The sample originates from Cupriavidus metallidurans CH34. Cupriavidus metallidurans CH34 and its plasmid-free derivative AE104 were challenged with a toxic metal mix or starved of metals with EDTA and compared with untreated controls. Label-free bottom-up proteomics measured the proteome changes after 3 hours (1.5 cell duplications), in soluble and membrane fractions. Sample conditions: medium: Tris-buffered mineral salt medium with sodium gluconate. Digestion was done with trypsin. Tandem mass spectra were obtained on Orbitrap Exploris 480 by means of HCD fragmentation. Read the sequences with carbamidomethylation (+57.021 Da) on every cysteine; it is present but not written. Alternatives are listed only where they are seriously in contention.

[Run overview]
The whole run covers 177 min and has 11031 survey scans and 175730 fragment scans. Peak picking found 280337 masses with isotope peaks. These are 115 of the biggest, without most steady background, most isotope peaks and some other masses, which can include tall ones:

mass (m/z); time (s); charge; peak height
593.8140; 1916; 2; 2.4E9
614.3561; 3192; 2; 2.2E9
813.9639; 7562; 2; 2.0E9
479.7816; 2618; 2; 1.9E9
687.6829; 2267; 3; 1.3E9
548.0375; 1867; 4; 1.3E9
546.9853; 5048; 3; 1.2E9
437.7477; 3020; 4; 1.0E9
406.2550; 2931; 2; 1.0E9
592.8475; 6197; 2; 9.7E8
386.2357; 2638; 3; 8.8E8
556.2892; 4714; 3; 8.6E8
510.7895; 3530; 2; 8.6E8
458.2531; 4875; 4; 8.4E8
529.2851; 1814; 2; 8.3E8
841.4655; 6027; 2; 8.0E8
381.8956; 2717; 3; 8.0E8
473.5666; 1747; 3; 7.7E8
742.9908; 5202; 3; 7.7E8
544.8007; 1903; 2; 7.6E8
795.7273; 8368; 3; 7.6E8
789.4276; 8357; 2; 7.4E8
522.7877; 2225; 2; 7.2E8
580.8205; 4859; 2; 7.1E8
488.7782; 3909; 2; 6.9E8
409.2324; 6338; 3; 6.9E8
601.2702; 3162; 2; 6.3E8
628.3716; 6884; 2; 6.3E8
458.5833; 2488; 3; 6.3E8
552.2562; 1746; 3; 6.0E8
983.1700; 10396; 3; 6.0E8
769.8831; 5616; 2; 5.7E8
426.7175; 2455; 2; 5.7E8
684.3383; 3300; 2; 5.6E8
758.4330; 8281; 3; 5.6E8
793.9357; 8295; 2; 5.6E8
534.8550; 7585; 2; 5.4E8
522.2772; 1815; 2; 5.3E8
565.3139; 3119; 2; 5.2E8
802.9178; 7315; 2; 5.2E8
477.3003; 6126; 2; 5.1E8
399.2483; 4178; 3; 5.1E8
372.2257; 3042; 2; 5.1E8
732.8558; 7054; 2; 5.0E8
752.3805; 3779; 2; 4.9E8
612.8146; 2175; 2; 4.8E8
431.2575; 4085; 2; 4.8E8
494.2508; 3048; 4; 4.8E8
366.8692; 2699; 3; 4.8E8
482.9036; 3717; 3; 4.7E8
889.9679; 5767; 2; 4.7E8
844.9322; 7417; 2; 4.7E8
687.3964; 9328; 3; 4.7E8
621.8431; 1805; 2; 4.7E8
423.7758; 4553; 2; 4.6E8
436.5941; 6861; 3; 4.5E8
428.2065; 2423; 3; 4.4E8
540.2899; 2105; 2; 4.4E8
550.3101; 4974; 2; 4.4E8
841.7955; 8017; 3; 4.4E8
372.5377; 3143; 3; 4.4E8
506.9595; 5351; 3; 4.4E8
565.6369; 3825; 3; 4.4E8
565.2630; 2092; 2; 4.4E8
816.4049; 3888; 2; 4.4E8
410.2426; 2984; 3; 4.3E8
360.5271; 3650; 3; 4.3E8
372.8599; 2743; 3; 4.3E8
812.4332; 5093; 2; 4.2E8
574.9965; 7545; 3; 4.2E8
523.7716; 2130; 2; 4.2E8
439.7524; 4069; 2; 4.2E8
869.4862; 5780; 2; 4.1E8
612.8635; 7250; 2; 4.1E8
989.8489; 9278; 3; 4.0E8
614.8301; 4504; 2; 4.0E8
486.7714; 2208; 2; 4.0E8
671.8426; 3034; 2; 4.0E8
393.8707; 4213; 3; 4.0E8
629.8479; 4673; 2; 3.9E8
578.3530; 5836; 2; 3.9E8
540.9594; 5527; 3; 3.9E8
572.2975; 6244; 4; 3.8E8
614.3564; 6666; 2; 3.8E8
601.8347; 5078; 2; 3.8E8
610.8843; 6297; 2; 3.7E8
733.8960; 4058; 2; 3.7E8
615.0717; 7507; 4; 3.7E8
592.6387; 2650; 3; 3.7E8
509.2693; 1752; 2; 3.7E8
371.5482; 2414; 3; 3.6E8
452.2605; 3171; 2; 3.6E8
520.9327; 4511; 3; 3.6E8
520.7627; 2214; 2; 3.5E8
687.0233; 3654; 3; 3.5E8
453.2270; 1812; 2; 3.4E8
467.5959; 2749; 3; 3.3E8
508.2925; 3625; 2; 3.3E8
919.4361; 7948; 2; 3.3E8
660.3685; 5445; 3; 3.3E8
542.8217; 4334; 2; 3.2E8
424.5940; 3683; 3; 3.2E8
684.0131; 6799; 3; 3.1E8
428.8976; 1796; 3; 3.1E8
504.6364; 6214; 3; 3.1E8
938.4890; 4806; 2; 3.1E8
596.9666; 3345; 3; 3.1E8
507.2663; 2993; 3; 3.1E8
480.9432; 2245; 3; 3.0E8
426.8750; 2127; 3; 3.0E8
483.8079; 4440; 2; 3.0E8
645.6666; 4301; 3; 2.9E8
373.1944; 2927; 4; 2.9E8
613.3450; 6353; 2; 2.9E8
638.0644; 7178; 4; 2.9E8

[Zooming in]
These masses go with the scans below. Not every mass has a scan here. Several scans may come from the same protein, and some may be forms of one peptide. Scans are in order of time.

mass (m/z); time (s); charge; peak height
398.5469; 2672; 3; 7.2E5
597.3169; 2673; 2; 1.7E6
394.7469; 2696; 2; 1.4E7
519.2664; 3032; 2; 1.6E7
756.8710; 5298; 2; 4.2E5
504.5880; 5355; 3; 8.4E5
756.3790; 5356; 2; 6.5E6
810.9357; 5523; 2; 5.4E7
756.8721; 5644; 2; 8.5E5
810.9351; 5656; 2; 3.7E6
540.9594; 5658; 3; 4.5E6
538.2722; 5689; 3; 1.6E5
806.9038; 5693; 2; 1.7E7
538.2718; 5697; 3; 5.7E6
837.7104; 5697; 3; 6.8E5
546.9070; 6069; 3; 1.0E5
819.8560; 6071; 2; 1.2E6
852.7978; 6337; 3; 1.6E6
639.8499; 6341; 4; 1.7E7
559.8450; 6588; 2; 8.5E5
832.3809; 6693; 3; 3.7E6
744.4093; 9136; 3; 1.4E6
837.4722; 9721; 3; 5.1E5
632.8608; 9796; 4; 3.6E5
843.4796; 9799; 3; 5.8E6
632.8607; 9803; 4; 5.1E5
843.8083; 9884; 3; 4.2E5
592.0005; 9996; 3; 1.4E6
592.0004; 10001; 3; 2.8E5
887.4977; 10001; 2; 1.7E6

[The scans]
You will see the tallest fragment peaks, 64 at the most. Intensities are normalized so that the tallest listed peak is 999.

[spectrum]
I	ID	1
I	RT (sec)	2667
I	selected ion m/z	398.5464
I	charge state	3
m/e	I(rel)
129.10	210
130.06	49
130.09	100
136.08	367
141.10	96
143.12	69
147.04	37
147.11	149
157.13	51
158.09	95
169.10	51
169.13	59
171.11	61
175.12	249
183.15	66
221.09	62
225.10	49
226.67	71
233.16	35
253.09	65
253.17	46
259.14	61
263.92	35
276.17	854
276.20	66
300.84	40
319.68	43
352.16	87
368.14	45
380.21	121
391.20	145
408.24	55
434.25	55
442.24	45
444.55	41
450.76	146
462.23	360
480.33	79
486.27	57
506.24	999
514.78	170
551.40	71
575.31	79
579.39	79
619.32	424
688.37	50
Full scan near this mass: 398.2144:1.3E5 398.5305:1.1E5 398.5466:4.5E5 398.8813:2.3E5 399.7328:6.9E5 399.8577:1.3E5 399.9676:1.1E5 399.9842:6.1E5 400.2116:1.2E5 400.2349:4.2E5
Likeliest peptide: RYADLIADTR
ID confidence: 0.95
From: Probable nicotinate-nucleotide pyrophosphorylase [carboxylating] (nadC, Q1LJD0)
Annotation: 136.08 imm(Y), 158.09 y(1)-NH3, 175.12 y(1), 259.14 y(2)-NH3, 276.17 y(2), 462.23 y(4), 506.24 b(4), 575.31 y(5), 619.32 b(5)

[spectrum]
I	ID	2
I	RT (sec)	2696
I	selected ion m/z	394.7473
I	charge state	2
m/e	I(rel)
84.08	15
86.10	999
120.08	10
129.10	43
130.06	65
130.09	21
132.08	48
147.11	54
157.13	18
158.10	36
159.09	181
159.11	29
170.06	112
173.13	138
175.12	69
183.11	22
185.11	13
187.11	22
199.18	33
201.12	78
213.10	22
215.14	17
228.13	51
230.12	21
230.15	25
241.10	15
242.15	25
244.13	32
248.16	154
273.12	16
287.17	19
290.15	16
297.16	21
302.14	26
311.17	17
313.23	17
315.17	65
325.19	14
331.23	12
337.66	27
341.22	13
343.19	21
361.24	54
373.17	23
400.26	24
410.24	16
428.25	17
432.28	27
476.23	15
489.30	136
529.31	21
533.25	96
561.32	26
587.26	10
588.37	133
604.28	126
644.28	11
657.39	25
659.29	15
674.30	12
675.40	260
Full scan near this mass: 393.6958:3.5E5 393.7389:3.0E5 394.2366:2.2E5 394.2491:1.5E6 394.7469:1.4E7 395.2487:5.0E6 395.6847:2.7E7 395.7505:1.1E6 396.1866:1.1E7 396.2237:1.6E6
Likeliest peptide: ISVGALTK
ID confidence: 0.99
From: Probable nicotinate-nucleotide pyrophosphorylase [carboxylating] (nadC, Q1LJD0)
Annotation: 84.08 imm(K-NH3), 86.10 imm(L/I), 129.10 y(1)-H2O, 130.09 y(1)-NH3, 147.11 y(1), 159.11 int. SV-CO, 173.13 a(2), 183.11 b(2)-H2O, 187.11 int. SV, 201.12 b(2), 215.14 int. LT, 228.13 int. VGA, 230.15 y(2)-H2O, 242.15 int. GAL, 244.13 int. SVG, 248.16 y(2), 315.17 int. SVGA, 341.22 int. VGAL, 361.24 y(3), 400.26 a(5), 410.24 b(5)-H2O, 428.25 b(5), 432.28 y(4), 489.30 y(5), 588.37 y(6), 657.39 y(7)-H2O, 675.40 y(7)

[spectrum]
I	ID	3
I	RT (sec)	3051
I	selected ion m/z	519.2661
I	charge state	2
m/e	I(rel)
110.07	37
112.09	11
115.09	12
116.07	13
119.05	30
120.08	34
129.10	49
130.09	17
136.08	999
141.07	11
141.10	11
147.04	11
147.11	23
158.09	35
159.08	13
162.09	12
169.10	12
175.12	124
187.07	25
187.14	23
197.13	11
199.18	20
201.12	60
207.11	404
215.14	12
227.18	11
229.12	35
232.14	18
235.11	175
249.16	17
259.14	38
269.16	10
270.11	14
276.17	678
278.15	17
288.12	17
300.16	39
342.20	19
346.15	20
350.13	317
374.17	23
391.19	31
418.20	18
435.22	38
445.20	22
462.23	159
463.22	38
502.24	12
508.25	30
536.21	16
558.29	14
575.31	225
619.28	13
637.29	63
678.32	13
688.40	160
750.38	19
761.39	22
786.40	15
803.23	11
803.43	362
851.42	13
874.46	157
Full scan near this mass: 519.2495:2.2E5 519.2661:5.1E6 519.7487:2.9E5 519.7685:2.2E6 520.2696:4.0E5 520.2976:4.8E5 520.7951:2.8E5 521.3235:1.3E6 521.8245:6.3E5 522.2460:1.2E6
Relative to scan 1, the neutral mass is about 156.10 Da lighter. Recurring here: scan 1's y(1), y(2), y(4) and y(5). Moved by the same mass: that scan's b(4) to 350.13 (b(3) here).
Likeliest peptide: YADLIADTR
ID confidence: 0.99
From: Probable nicotinate-nucleotide pyrophosphorylase [carboxylating] (nadC, Q1LJD0)
Annotation: 112.09 imm(R-NH3), 136.08 imm(Y), 158.09 y(1)-NH3, 159.08 int. AD-CO, 175.12 y(1), 187.07 int. AD, 199.18 int. LI-CO, 201.12 int. DL-CO, 207.11 a(2), 227.18 int. LI, 229.12 int. DL, 235.11 b(2), 259.14 y(2)-NH3, 270.11 int. ADT-H2O, 276.17 y(2), 288.12 int. ADT, 300.16 int. ADL, 342.20 int. DLI, 350.13 b(3), 374.17 y(3)-NH3, 462.23 y(4), 558.29 b(5)-H2O, 575.31 y(5), 688.40 y(6), 786.40 y(7)-NH3, 803.43 y(7), 874.46 y(8)

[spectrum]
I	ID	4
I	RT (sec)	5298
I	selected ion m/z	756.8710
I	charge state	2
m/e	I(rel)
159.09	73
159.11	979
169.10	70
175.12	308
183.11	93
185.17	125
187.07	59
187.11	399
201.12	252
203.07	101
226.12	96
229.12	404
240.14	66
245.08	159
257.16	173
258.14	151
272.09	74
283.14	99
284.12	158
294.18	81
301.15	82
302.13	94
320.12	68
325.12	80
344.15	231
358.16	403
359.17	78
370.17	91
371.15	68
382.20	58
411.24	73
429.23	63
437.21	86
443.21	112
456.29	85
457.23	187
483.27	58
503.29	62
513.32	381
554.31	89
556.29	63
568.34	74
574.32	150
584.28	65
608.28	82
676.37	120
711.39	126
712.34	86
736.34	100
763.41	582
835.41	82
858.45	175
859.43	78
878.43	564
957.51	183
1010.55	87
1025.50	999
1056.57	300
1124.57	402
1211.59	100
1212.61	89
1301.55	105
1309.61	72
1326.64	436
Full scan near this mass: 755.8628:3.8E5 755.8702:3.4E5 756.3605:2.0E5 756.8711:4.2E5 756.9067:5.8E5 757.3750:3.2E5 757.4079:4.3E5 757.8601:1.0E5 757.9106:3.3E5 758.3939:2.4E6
Likeliest peptide: SVN[Deamidated]SVFDSYGPALR
ID confidence: 0.90
From: Probable nicotinate-nucleotide pyrophosphorylase [carboxylating] (nadC, Q1LJD0)
Annotation: 159.11 a(2), 169.10 b(2)-H2O, 175.12 y(1), 187.11 b(2), 203.07 int. N[Deamidated]S, 226.12 int. GPA, 284.12 b(3)-H2O, 302.13 b(3), 371.15 b(4)-H2O, 382.20 y(7)^2, 456.29 y(4), 513.32 y(5), 676.37 y(6), 763.41 y(7), 878.43 y(8), 1025.50 y(9), 1124.57 y(10), 1211.59 y(11), 1309.61 y(12)-NH3, 1326.64 y(12)

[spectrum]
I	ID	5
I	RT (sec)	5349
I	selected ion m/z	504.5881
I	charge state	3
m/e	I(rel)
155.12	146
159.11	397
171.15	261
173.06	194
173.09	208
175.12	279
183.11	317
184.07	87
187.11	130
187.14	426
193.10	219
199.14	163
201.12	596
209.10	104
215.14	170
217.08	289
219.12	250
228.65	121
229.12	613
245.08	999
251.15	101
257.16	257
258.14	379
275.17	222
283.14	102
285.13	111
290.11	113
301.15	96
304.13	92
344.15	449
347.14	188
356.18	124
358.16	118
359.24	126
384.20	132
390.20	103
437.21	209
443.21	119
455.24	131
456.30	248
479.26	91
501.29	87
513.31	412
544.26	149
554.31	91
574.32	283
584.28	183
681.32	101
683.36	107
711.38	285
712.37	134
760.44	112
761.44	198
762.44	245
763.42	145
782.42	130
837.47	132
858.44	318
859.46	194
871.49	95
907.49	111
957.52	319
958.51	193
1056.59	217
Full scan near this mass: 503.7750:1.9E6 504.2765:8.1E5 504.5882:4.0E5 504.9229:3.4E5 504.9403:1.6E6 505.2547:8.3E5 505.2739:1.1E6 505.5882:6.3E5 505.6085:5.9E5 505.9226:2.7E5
Relative to scan 4, the neutral mass is about 0.98 Da lighter. Recurring here: scan 4's b(2), y(1), y(4), y(5) and y(7). Moved by the same mass: that scan's b(3) to 301.15.
Likeliest peptide: SVNSVFDSYGPALR
ID confidence: 0.99
From: Probable nicotinate-nucleotide pyrophosphorylase [carboxylating] (nadC, Q1LJD0)
Annotation: 159.11 a(2), 175.12 y(1), 187.11 b(2), 228.65 y(4)^2, 257.16 y(5)^2, 283.14 b(3)-H2O, 301.15 b(3), 359.24 y(3), 456.30 y(4), 513.31 y(5), 763.42 y(7)
Likely co-fragmented peptide: IDEVVVFHALDQK, charge 3, m/z 504.94; its peaks: 229.12 b(2), 275.17 y(2), 358.16 b(3), 390.20 y(3), 574.32 y(5), 711.38 y(6), 957.52 y(8), 1056.59 y(9)

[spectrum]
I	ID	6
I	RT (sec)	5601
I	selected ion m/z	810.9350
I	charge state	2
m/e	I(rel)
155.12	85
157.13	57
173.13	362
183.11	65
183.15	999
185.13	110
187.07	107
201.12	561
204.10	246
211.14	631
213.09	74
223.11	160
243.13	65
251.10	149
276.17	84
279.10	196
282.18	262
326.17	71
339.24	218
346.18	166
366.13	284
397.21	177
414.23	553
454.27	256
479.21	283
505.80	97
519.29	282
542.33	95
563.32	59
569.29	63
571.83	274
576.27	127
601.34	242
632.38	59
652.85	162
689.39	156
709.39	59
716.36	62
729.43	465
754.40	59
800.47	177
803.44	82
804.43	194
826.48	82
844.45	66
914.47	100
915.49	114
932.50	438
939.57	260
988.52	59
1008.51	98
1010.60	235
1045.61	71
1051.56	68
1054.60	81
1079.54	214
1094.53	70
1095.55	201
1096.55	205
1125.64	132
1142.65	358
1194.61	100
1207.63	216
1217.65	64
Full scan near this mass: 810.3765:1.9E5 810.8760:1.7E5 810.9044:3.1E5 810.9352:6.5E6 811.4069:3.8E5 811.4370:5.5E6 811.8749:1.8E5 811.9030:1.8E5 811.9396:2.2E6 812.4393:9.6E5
Likeliest peptide: ALLEVSGGVNYETIR
ID confidence: 0.90
From: Probable nicotinate-nucleotide pyrophosphorylase [carboxylating] (nadC, Q1LJD0)
Annotation: 157.13 a(2), 185.13 b(2), 709.39 b(8)-H2O, 826.48 b(9), 1008.51 y(9), 1095.55 y(10), 1096.55 y(10) iso1, 1194.61 y(11)

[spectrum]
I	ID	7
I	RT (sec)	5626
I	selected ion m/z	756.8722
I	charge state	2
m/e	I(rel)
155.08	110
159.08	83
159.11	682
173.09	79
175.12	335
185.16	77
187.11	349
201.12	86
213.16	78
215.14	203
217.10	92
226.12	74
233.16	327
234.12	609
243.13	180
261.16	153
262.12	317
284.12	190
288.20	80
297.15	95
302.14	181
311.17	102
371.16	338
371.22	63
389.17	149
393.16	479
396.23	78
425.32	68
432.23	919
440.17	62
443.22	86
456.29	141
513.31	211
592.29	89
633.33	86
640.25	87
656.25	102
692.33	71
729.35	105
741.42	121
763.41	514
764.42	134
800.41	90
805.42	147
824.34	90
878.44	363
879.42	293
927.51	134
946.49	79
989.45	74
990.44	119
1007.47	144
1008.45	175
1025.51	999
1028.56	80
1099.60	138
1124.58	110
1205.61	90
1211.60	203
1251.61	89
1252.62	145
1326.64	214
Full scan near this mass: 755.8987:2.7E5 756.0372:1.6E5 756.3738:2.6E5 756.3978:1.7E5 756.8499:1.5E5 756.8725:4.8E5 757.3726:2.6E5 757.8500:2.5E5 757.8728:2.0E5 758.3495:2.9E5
The same precursor as scan 4, but 5 min later. Shared peaks include scan 4's y(4), y(5), y(7), y(8), y(9), y(10), y(11) and y(12).
Likeliest peptide: SVN[Deamidated]SVFDSYGPALR
ID confidence: 0.99
From: Probable nicotinate-nucleotide pyrophosphorylase [carboxylating] (nadC, Q1LJD0)
Annotation: 155.08 int. GP, 159.11 a(2), 175.12 y(1), 187.11 b(2), 284.12 b(3)-H2O, 288.20 y(2), 302.14 b(3), 371.16 b(4)-H2O, 389.17 b(4), 456.29 y(4), 513.31 y(5), 763.41 y(7), 878.44 y(8), 1025.51 y(9), 1124.58 y(10), 1211.60 y(11), 1326.64 y(12)

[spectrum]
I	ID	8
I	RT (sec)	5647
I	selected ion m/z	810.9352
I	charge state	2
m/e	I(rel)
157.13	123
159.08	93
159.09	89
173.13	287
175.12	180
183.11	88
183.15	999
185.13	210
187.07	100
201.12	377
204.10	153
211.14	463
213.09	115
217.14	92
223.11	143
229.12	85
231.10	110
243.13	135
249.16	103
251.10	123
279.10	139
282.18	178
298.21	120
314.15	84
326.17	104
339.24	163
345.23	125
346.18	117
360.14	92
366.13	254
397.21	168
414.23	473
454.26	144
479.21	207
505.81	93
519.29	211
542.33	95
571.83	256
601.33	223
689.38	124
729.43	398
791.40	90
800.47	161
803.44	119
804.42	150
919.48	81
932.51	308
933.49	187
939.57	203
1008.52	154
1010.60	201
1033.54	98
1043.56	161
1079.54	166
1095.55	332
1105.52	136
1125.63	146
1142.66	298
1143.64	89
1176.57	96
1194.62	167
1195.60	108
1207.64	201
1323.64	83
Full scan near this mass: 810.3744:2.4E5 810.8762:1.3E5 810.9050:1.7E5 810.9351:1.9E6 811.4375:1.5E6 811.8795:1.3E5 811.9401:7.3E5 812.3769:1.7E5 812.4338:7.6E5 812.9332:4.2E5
The same precursor as scan 6. Shared peaks include that scan's b(2), y(9), y(10) and y(11).
Likeliest peptide: ALLEVSGGVNYETIR
ID confidence: 0.90
From: Probable nicotinate-nucleotide pyrophosphorylase [carboxylating] (nadC, Q1LJD0)
Annotation: 157.13 a(2), 175.12 y(1), 185.13 b(2), 298.21 b(3), 933.49 y(8)-H2O, 1008.52 y(9), 1095.55 y(10), 1194.62 y(11), 1323.64 y(12)

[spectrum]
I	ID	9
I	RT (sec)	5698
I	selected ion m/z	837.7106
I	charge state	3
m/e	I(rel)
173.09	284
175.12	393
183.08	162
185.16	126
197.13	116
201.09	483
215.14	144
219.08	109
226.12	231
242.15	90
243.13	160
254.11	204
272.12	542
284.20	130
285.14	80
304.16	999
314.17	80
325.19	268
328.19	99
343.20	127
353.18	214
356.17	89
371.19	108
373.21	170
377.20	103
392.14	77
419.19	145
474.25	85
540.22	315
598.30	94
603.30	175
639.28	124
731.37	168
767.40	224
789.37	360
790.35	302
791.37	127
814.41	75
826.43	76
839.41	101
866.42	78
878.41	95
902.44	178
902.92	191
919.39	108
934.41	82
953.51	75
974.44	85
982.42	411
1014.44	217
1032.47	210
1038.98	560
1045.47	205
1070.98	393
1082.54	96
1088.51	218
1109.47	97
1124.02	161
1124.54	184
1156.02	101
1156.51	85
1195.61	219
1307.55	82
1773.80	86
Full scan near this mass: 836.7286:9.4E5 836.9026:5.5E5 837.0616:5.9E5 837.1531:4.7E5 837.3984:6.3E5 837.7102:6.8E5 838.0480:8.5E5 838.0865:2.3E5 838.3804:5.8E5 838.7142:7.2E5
Likeliest peptide: EAAVLCGRPWFDACM[Oxidation]QAIDER
ID confidence: 0.99
From: Probable nicotinate-nucleotide pyrophosphorylase [carboxylating] (nadC, Q1LJD0)
Annotation: 173.09 a(2), 175.12 y(1), 183.08 b(2)-H2O, 201.09 b(2), 242.15 int. AAV, 254.11 b(3)-H2O, 272.12 b(3), 284.20 int. AVL, 304.16 y(2), 343.20 a(4), 353.18 b(4)-H2O, 371.19 b(4), 419.19 y(3), 603.30 y(5), 731.37 y(6), 839.41 b(8)-H2O, 878.41 y(7), 934.41 y(15)^2, 974.44 y(8)-CH4SO, 982.42 y(16)-CH4SO^2, 1014.44 y(16)^2, 1038.98 y(17)-CH4SO^2, 1045.47 y(9)-CH4SO, 1070.98 y(17)^2, 1109.47 y(9), 1156.02 y(19)^2

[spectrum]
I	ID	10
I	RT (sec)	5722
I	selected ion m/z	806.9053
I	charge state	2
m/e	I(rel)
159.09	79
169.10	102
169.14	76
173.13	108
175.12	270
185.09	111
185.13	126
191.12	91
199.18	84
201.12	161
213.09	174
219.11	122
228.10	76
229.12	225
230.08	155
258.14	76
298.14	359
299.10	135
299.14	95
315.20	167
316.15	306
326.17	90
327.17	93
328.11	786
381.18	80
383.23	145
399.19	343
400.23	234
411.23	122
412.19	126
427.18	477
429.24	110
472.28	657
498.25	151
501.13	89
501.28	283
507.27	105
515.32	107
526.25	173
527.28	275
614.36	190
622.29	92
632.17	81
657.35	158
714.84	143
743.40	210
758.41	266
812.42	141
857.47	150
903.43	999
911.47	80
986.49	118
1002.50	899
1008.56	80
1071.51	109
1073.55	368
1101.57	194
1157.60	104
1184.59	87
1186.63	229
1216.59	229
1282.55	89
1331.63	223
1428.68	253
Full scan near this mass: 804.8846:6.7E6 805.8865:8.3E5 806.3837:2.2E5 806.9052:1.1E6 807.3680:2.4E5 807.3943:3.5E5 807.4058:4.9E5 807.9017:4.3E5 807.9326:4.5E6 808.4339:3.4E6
Likeliest peptide: LAPDDVVCEITGPAR
ID confidence: 0.99
From: Probable nicotinate-nucleotide pyrophosphorylase [carboxylating] (nadC, Q1LJD0)
Annotation: 175.12 y(1), 185.13 b(2), 327.17 int. TGPA, 328.11 int. PDD, 400.23 y(4), 427.18 int. PDDV, 501.28 y(5), 526.25 int. PDDVV, 614.36 y(6), 714.84 y(13)^2, 743.40 y(7), 903.43 y(8), 1002.50 y(9), 1101.57 y(10), 1216.59 y(11), 1331.63 y(12), 1428.68 y(13)

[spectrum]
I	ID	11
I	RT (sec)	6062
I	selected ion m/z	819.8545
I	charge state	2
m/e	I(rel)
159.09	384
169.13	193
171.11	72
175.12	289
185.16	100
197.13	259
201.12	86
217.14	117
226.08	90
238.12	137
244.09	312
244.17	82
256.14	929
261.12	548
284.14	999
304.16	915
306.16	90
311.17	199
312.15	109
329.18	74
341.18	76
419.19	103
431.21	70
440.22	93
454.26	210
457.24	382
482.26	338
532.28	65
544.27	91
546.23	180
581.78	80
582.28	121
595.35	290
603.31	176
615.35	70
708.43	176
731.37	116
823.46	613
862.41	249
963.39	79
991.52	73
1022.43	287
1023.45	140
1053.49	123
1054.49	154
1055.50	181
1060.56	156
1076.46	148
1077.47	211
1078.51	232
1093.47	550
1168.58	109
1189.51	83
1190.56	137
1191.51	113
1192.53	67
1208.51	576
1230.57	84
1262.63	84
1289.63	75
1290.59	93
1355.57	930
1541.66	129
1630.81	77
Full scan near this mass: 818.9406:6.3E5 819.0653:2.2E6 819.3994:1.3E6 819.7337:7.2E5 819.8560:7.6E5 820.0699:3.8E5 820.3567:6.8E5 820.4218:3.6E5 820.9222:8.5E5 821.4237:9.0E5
Compared with scan 9, the neutral mass is about 872.42 Da lighter. Shared peaks include scan 9's y(1), y(2), y(3), y(5) and y(6).
Likeliest peptide: PWFDACMQAIDER
ID confidence: 0.99
From: Probable nicotinate-nucleotide pyrophosphorylase [carboxylating] (nadC, Q1LJD0)
Annotation: 159.09 imm(W), 175.12 y(1), 256.14 a(2), 284.14 b(2), 304.16 y(2), 419.19 y(3), 431.21 b(3), 532.28 y(4), 546.23 b(4), 603.31 y(5), 731.37 y(6), 862.41 y(7), 1022.43 y(8), 1076.46 y(9)-NH3, 1093.47 y(9), 1208.51 y(10), 1355.57 y(11), 1541.66 y(12)

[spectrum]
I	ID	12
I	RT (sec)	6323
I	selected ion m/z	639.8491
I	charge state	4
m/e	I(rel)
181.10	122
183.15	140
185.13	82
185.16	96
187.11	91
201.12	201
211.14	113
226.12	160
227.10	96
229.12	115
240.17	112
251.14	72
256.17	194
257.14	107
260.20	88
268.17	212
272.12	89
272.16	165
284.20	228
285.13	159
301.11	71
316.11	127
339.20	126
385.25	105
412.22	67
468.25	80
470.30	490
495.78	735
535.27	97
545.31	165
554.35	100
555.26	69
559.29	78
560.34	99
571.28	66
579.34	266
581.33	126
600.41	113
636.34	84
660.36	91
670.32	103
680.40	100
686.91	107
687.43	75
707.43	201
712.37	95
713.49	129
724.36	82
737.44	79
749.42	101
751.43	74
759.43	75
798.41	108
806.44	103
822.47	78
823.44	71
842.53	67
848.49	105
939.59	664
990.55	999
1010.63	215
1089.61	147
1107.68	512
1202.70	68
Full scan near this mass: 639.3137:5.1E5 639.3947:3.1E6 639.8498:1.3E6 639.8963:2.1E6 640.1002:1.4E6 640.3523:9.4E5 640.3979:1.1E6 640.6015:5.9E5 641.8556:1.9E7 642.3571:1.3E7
Likeliest peptide: AAIAEDVGAGDLTGLLVPADKPVHAR
ID confidence: 0.90
From: Probable nicotinate-nucleotide pyrophosphorylase [carboxylating] (nadC, Q1LJD0)
Annotation: 256.17 b(3), 268.17 int. VPA, 272.12 int. DVG, 272.16 int. LTG, 284.20 int. GLL, 301.11 int. GAGD, 316.11 int. AED, 412.22 int. PADK, 495.78 y(9)^2, 545.31 y(10)^2, 571.28 b(6), 579.34 y(5), 686.91 y(13)^2, 707.43 y(6), 737.44 y(14)^2, 822.47 y(7), 990.55 y(9), 1089.61 y(10), 1202.70 y(11)

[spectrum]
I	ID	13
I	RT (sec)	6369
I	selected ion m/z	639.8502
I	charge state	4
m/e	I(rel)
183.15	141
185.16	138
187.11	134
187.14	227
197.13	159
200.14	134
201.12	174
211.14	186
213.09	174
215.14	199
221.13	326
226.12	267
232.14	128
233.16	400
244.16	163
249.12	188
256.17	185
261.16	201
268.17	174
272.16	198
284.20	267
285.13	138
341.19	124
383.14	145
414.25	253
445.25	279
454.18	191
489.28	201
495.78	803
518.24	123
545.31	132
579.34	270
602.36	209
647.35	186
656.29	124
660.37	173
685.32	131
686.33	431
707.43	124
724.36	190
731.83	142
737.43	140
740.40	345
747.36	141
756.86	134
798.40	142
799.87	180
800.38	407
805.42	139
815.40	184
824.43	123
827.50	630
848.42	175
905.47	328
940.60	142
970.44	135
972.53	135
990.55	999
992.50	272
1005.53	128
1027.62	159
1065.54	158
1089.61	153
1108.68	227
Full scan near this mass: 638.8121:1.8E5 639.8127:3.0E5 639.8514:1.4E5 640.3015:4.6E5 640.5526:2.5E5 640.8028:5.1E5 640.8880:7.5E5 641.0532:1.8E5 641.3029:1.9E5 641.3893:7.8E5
Same precursor as scan 12. Shared peaks include that scan's b(3), y(5), y(6), y(9), y(9)^2, y(10), y(10)^2 and y(14)^2.
Likeliest peptide: AAIAEDVGAGDLTGLLVPADKPVHAR
ID confidence: 0.90
From: Probable nicotinate-nucleotide pyrophosphorylase [carboxylating] (nadC, Q1LJD0)
Annotation: 256.17 b(3), 268.17 int. VPA, 272.16 int. LTG, 284.20 int. GLL, 495.78 y(9)^2, 545.31 y(10)^2, 579.34 y(5), 707.43 y(6), 737.43 y(14)^2, 798.40 b(9), 805.42 y(7)-NH3, 970.44 b(11), 972.53 y(9)-H2O, 990.55 y(9), 1065.54 b(12)-H2O, 1089.61 y(10)

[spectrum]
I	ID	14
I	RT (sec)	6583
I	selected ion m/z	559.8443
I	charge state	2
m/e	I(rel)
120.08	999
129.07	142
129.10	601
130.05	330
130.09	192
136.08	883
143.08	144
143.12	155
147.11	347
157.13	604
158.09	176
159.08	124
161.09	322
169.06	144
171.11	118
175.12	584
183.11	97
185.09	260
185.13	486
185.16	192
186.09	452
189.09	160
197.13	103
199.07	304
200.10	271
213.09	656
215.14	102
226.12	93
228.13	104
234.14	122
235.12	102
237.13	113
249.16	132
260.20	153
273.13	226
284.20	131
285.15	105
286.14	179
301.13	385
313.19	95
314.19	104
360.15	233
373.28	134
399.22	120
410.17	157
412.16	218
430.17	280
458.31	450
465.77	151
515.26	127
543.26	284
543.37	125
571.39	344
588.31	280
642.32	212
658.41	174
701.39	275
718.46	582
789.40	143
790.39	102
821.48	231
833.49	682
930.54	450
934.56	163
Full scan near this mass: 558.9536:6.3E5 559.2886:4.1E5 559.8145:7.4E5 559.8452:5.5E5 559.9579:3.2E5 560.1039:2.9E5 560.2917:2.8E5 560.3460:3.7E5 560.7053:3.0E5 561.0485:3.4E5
Likeliest peptide: LALYDGILIK
ID confidence: 0.99
From: Probable nicotinate-nucleotide pyrophosphorylase [carboxylating] (nadC, Q1LJD0)
Annotation: 129.10 y(1)-H2O, 130.09 y(1)-NH3, 136.08 imm(Y), 147.11 y(1), 157.13 a(2), 185.13 b(2), 260.20 y(2), 373.28 y(3), 658.41 y(6), 821.48 y(7), 934.56 y(8)

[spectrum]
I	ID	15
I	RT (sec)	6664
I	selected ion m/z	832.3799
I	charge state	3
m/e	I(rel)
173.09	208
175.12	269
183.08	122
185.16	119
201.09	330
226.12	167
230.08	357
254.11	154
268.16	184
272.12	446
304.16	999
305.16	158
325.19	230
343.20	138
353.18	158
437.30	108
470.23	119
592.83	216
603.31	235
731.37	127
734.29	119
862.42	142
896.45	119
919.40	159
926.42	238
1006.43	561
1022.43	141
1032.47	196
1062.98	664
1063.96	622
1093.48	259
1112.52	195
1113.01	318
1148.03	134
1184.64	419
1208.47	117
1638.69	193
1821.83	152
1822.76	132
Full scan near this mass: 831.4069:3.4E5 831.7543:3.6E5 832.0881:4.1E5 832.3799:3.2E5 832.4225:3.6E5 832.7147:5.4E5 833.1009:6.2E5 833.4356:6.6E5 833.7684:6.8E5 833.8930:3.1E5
Against scan 9, the neutral mass is about 15.99 Da lighter. The peaks in common include scan 9's b(2), b(3), y(1), y(2), y(5) and y(6). Shifted by that mass, divided by the ion's charge: that scan's y(7) to 862.42, y(9) to 1093.48, y(15)^2 to 926.42, y(16)^2 to 1006.43, y(17)^2 to 1062.98.
Likeliest peptide: EAAVLCGRPWFDACMQAIDER
ID confidence: 0.99
From: Probable nicotinate-nucleotide pyrophosphorylase [carboxylating] (nadC, Q1LJD0)
Annotation: 173.09 a(2), 175.12 y(1), 183.08 b(2)-H2O, 201.09 b(2), 254.11 b(3)-H2O, 272.12 b(3), 304.16 y(2), 353.18 b(4)-H2O, 603.31 y(5), 731.37 y(6), 862.42 y(7), 926.42 y(15)^2, 1006.43 y(16)^2, 1022.43 y(8), 1062.98 y(17)^2, 1093.48 y(9), 1112.52 y(18)^2, 1148.03 y(19)^2, 1638.69 y(13)

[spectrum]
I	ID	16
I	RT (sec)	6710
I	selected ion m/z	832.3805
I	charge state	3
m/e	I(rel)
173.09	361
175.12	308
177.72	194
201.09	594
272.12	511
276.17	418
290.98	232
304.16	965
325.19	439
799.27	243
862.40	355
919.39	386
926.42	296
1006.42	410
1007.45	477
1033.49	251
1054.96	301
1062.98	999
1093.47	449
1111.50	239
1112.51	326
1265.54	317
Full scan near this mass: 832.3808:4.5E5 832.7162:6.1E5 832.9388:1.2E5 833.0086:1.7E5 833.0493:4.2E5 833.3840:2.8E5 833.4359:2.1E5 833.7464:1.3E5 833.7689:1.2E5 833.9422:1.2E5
Same precursor as scan 15. Recurring here: that scan's b(3), y(1), y(2), y(9), y(15)^2, y(16)^2, y(17)^2 and y(18)^2.
Likeliest peptide: EAAVLCGRPWFDACMQAIDER
ID confidence: 0.90
From: Probable nicotinate-nucleotide pyrophosphorylase [carboxylating] (nadC, Q1LJD0)
Annotation: 173.09 a(2), 175.12 y(1), 201.09 b(2), 272.12 b(3), 304.16 y(2), 862.40 y(7), 926.42 y(15)^2, 1006.42 y(16)^2, 1062.98 y(17)^2, 1093.47 y(9), 1112.51 y(18)^2

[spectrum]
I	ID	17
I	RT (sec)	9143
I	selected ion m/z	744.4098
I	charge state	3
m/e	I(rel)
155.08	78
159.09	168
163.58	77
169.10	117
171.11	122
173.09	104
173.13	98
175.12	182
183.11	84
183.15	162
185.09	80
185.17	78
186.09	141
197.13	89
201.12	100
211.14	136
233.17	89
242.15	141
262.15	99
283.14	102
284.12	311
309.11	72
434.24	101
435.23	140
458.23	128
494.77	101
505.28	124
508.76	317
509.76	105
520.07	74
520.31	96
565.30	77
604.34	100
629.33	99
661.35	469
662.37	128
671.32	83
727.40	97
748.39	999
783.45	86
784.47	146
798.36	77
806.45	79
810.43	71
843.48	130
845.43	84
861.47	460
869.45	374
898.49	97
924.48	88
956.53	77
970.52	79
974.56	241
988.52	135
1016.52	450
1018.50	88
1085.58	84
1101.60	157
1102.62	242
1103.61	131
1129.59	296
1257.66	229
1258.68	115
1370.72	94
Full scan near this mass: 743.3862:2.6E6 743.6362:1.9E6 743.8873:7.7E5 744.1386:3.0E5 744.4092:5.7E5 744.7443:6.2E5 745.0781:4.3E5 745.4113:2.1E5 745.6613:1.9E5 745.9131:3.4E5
Likeliest peptide: TAERPSLNFLQLLSGVASATR
ID confidence: 0.99
From: Probable nicotinate-nucleotide pyrophosphorylase [carboxylating] (nadC, Q1LJD0)
Annotation: 155.08 b(2)-H2O, 171.11 int. VA, 173.09 b(2), 173.13 int. SL-CO, 175.12 y(1), 183.11 int. SL-H2O, 185.09 int. PS, 201.12 int. SL, 242.15 int. LQ, 284.12 b(3)-H2O, 434.24 y(4), 435.23 b(8)^2, 458.23 b(4), 505.28 y(5), 508.76 b(9)^2, 565.30 b(10)^2, 604.34 y(6), 629.33 b(11)^2, 661.35 y(7), 748.39 y(8), 843.48 y(9)-H2O, 861.47 y(9), 869.45 b(8), 956.53 y(18)-H2O^2, 974.56 y(10), 988.52 a(9), 1016.52 b(9), 1085.58 y(11)-NH3, 1101.60 a(10), 1102.62 y(11), 1129.59 b(10), 1257.66 b(11), 1370.72 b(12)

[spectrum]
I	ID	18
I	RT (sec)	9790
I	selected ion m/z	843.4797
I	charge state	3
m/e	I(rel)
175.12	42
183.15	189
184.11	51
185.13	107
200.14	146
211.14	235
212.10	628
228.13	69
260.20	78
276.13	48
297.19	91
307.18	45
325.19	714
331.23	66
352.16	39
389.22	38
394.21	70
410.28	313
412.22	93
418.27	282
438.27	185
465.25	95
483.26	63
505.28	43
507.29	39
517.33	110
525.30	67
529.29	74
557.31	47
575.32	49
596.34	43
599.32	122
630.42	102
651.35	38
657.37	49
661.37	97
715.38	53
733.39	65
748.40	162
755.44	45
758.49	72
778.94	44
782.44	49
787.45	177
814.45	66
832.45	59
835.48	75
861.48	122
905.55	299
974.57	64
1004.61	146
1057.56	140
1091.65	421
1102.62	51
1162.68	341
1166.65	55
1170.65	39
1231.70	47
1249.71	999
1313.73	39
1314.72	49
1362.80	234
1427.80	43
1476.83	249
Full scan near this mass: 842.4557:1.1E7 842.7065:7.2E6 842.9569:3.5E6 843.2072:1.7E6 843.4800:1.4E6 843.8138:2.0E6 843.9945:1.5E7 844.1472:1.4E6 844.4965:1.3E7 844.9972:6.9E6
Against scan 17, the neutral mass is about 297.21 Da heavier. The peaks in common include that scan's y(1), y(5), y(7), y(8), y(9), y(10) and y(11). Shifted by that mass, divided by the ion's charge: that scan's b(4) to 755.44 (b(7) here), b(8) to 1166.65 (b(11) here), b(9) to 1313.73 (b(12) here), b(9)^2 to 657.37 (b(12)^2 here).
Likeliest peptide: ALLTAERPSLNFLQLLSGVASATR
ID confidence: 0.99
From: Probable nicotinate-nucleotide pyrophosphorylase [carboxylating] (nadC, Q1LJD0)
Annotation: 175.12 y(1), 185.13 b(2), 505.28 y(5), 575.32 b(11)-NH3^2, 657.37 b(12)^2, 661.37 y(7), 748.40 y(8), 755.44 b(7), 861.48 y(9), 974.57 y(10), 1102.62 y(11), 1166.65 b(11), 1313.73 b(12), 1476.83 y(14)

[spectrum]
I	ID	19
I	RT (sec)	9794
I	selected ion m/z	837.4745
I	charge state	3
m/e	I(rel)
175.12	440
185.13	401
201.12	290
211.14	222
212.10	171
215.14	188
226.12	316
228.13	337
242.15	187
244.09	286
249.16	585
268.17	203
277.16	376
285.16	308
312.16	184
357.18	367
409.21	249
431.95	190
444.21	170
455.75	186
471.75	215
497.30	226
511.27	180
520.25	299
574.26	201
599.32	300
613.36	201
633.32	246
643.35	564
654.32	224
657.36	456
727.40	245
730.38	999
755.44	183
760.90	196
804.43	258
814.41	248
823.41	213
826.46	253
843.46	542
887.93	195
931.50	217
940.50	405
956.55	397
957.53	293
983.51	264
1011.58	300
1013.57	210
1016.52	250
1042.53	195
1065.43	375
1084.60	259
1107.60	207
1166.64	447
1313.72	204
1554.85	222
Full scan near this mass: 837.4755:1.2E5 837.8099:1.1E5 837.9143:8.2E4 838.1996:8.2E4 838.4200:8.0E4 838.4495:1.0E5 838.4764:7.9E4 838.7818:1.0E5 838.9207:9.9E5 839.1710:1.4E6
Likeliest peptide: ALLTAERPSLNFLQLLSGVASAT[Dehydrated]R
ID confidence: 0.25
Alternative assignments: ALLTAERPSLNFLQLLSGVAS[Dehydrated]ATR 0.15
The doubt is over which residue is modified.
From: Probable nicotinate-nucleotide pyrophosphorylase [carboxylating] (nadC, Q1LJD0), if the peptide is right
Annotation, taking the likeliest candidate: 175.12 y(1), 185.13 b(2), 228.13 int. GVA, 285.16 y(6)-NH3^2, 357.18 y(8)-NH3^2, 643.35 y(7), 657.36 b(12)^2, 730.38 y(8), 755.44 b(7), 843.46 y(9), 956.55 y(10), 1084.60 y(11), 1166.64 b(11), 1313.72 b(12), 1554.85 b(14)

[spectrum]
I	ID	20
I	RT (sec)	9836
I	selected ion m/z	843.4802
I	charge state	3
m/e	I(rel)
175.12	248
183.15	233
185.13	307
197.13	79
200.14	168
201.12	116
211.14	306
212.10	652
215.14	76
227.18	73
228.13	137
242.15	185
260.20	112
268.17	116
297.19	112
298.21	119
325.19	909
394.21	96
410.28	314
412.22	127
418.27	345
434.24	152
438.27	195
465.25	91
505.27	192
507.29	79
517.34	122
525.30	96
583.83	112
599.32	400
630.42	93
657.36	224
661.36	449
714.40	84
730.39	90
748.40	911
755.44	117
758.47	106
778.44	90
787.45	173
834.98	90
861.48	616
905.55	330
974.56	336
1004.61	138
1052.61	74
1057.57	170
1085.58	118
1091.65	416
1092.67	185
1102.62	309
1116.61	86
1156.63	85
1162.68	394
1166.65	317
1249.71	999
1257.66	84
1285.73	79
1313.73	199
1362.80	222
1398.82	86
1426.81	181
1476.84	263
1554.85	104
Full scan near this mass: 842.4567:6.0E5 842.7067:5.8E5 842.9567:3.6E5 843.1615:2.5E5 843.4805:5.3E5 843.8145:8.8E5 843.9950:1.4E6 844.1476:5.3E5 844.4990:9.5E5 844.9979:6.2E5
Same precursor as scan 18. Shared peaks include scan 18's y(1), y(5), y(7), y(8), y(9), y(10), y(11) and y(14).
Likeliest peptide: ALLTAERPSLNFLQLLSGVASATR
ID confidence: 0.99
From: Probable nicotinate-nucleotide pyrophosphorylase [carboxylating] (nadC, Q1LJD0)
Annotation: 175.12 y(1), 185.13 b(2), 228.13 int. GVA, 298.21 b(3), 412.22 int. PSLN, 434.24 y(4), 505.27 y(5), 583.83 b(11)^2, 657.36 b(12)^2, 661.36 y(7), 730.39 y(8)-H2O, 748.40 y(8), 755.44 b(7), 861.48 y(9), 974.56 y(10), 1052.61 b(10), 1085.58 y(11)-NH3, 1102.62 y(11), 1166.65 b(11), 1285.73 a(12), 1313.73 b(12), 1362.80 y(13), 1398.82 a(13), 1426.81 b(13), 1476.84 y(14), 1554.85 b(14)

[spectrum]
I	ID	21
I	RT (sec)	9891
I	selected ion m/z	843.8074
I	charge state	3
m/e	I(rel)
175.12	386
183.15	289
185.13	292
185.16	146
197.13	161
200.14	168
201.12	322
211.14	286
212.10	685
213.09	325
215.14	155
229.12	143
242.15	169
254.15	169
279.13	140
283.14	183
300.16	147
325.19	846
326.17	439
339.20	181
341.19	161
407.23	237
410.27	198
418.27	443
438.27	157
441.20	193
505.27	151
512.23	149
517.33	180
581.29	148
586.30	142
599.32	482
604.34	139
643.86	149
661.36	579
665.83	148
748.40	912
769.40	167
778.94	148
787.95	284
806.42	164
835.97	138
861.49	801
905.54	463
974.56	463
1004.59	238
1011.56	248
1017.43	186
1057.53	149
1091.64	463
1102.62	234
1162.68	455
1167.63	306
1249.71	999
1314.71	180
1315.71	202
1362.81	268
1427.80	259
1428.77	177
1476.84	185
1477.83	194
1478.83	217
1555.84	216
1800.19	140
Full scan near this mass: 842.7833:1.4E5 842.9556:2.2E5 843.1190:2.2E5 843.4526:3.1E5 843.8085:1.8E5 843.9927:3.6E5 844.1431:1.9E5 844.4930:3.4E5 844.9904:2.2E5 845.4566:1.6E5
Compared with scan 20, the neutral mass is about 0.98 Da heavier. The peaks in common include that scan's b(2), y(1), y(5), y(7), y(8), y(9), y(10) and y(11). Shifted by that mass: that scan's b(11) to 1167.63, b(12) to 1314.71, b(13) to 1427.80, b(14) to 1555.84, y(14) to 1477.83.
Likeliest peptide: ALLTAERPSLN[Deamidated]FLQLLSGVASATR
ID confidence: 0.90
From: Probable nicotinate-nucleotide pyrophosphorylase [carboxylating] (nadC, Q1LJD0)
Annotation: 175.12 y(1), 185.13 b(2), 505.27 y(5), 604.34 y(6), 661.36 y(7), 748.40 y(8), 861.49 y(9), 974.56 y(10), 1102.62 y(11), 1167.63 b(11), 1314.71 b(12), 1315.71 b(12) iso1, 1427.80 b(13), 1477.83 y(14), 1478.83 y(14) iso1, 1555.84 b(14)

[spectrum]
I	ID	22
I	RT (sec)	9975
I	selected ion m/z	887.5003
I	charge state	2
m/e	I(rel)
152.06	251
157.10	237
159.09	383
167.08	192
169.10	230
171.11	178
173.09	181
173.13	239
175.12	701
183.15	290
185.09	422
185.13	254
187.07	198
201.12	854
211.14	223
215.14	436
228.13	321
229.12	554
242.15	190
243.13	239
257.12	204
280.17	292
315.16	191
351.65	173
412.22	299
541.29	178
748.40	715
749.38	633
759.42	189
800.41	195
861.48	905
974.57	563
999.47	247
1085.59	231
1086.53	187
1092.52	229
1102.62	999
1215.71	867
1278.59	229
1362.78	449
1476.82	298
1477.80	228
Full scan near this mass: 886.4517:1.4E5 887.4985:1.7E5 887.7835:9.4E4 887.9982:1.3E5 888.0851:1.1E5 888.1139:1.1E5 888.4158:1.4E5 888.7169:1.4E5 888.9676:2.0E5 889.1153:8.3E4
Relative to scan 17, the neutral mass is about 457.22 Da lighter. Shared peaks include that scan's y(1), y(8), y(9), y(10) and y(11).
Likeliest peptide: PSLNFLQLLSGVASATR
ID confidence: 0.99
From: Probable nicotinate-nucleotide pyrophosphorylase [carboxylating] (nadC, Q1LJD0)
Annotation: 157.10 a(2), 167.08 b(2)-H2O, 171.11 int. VA, 173.09 int. AT, 173.13 int. SL-CO, 175.12 y(1), 185.09 b(2), 201.12 int. SL, 228.13 int. LN, 242.15 int. LQ, 280.17 b(3)-H2O, 412.22 b(4), 748.40 y(8), 861.48 y(9), 974.57 y(10), 1085.59 y(11)-NH3, 1102.62 y(11), 1215.71 y(12), 1362.78 y(13), 1476.82 y(14)

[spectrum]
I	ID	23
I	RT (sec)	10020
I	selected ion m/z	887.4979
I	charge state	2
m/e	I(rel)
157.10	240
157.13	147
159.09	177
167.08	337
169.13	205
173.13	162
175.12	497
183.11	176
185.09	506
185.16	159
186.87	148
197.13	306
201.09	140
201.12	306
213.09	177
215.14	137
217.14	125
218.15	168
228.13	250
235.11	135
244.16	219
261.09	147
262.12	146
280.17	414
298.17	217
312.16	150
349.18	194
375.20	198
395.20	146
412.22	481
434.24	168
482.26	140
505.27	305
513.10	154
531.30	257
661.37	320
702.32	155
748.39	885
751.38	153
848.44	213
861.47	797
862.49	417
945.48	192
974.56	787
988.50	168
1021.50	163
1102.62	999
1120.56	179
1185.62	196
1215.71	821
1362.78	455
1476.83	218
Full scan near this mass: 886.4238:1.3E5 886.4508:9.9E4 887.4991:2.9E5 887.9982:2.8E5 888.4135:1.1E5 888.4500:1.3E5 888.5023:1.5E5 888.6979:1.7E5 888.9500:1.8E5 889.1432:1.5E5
Same precursor as scan 22. Recurring here: scan 22's y(1), y(8), y(9), y(10), y(11), y(12), y(13) and y(14).
Likeliest peptide: PSLNFLQLLSGVASATR
ID confidence: 0.99
From: Probable nicotinate-nucleotide pyrophosphorylase [carboxylating] (nadC, Q1LJD0)
Annotation: 157.10 a(2), 167.08 b(2)-H2O, 173.13 int. SL-CO, 175.12 y(1), 183.11 int. SL-H2O, 185.09 b(2), 201.12 int. SL, 228.13 int. LN, 262.12 int. NF, 280.17 b(3)-H2O, 298.17 b(3), 375.20 int. LNF, 395.20 b(4)-NH3, 412.22 b(4), 434.24 y(4), 505.27 y(5), 661.37 y(7), 748.39 y(8), 861.47 y(9), 974.56 y(10), 1102.62 y(11), 1215.71 y(12), 1362.78 y(13), 1476.83 y(14)

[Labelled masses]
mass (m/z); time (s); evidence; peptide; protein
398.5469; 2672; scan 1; RYADLIADTR; nadC
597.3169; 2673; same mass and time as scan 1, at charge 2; RYADLIADTR; nadC
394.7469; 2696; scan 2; ISVGALTK; nadC
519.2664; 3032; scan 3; YADLIADTR; nadC
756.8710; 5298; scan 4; SVN[Deamidated]SVFDSYGPALR; nadC
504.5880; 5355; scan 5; SVNSVFDSYGPALR; nadC
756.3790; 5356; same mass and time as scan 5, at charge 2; SVNSVFDSYGPALR; nadC
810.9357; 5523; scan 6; ALLEVSGGVNYETIR; nadC
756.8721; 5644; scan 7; SVN[Deamidated]SVFDSYGPALR; nadC
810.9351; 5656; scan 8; ALLEVSGGVNYETIR; nadC
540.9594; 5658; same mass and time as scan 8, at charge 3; ALLEVSGGVNYETIR; nadC
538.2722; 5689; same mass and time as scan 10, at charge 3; LAPDDVVCEITGPAR; nadC
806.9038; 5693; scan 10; LAPDDVVCEITGPAR; nadC
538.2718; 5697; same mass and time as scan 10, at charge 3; LAPDDVVCEITGPAR; nadC
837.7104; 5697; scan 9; EAAVLCGRPWFDACM[Oxidation]QAIDER; nadC
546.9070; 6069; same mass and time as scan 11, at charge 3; PWFDACMQAIDER; nadC
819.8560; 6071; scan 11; PWFDACMQAIDER; nadC
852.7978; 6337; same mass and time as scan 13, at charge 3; AAIAEDVGAGDLTGLLVPADKPVHAR; nadC
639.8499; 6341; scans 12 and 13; AAIAEDVGAGDLTGLLVPADKPVHAR; nadC
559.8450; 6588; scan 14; LALYDGILIK; nadC
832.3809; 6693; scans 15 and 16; EAAVLCGRPWFDACMQAIDER; nadC
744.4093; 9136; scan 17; TAERPSLNFLQLLSGVASATR; nadC
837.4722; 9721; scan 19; ALLTAERPSLNFLQLLSGVASAT[Dehydrated]R (only a guess); nadC, if the peptide is right
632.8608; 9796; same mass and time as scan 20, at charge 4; ALLTAERPSLNFLQLLSGVASATR; nadC
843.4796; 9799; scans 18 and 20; ALLTAERPSLNFLQLLSGVASATR; nadC
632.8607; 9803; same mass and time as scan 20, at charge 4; ALLTAERPSLNFLQLLSGVASATR; nadC
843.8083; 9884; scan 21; ALLTAERPSLN[Deamidated]FLQLLSGVASATR; nadC
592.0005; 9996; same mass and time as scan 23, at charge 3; PSLNFLQLLSGVASATR; nadC
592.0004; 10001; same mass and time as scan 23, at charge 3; PSLNFLQLLSGVASATR; nadC
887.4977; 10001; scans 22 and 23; PSLNFLQLLSGVASATR; nadC

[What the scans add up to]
- Scans 1, 2, 3, 4, 5, 6, 7, 8, 9, 10, 11, 12, 13, 14, 15, 16, 17, 18, 20, 21, 22 and 23: 13 peptides of Probable nicotinate-nucleotide pyrophosphorylase [carboxylating] (nadC, Q1LJD0). These scans cover residues 2-15, 24-49, 54-74, 87-135, 166-175, 243-257 and 267-274 of its 287 residues. Scan 19 may belong here too.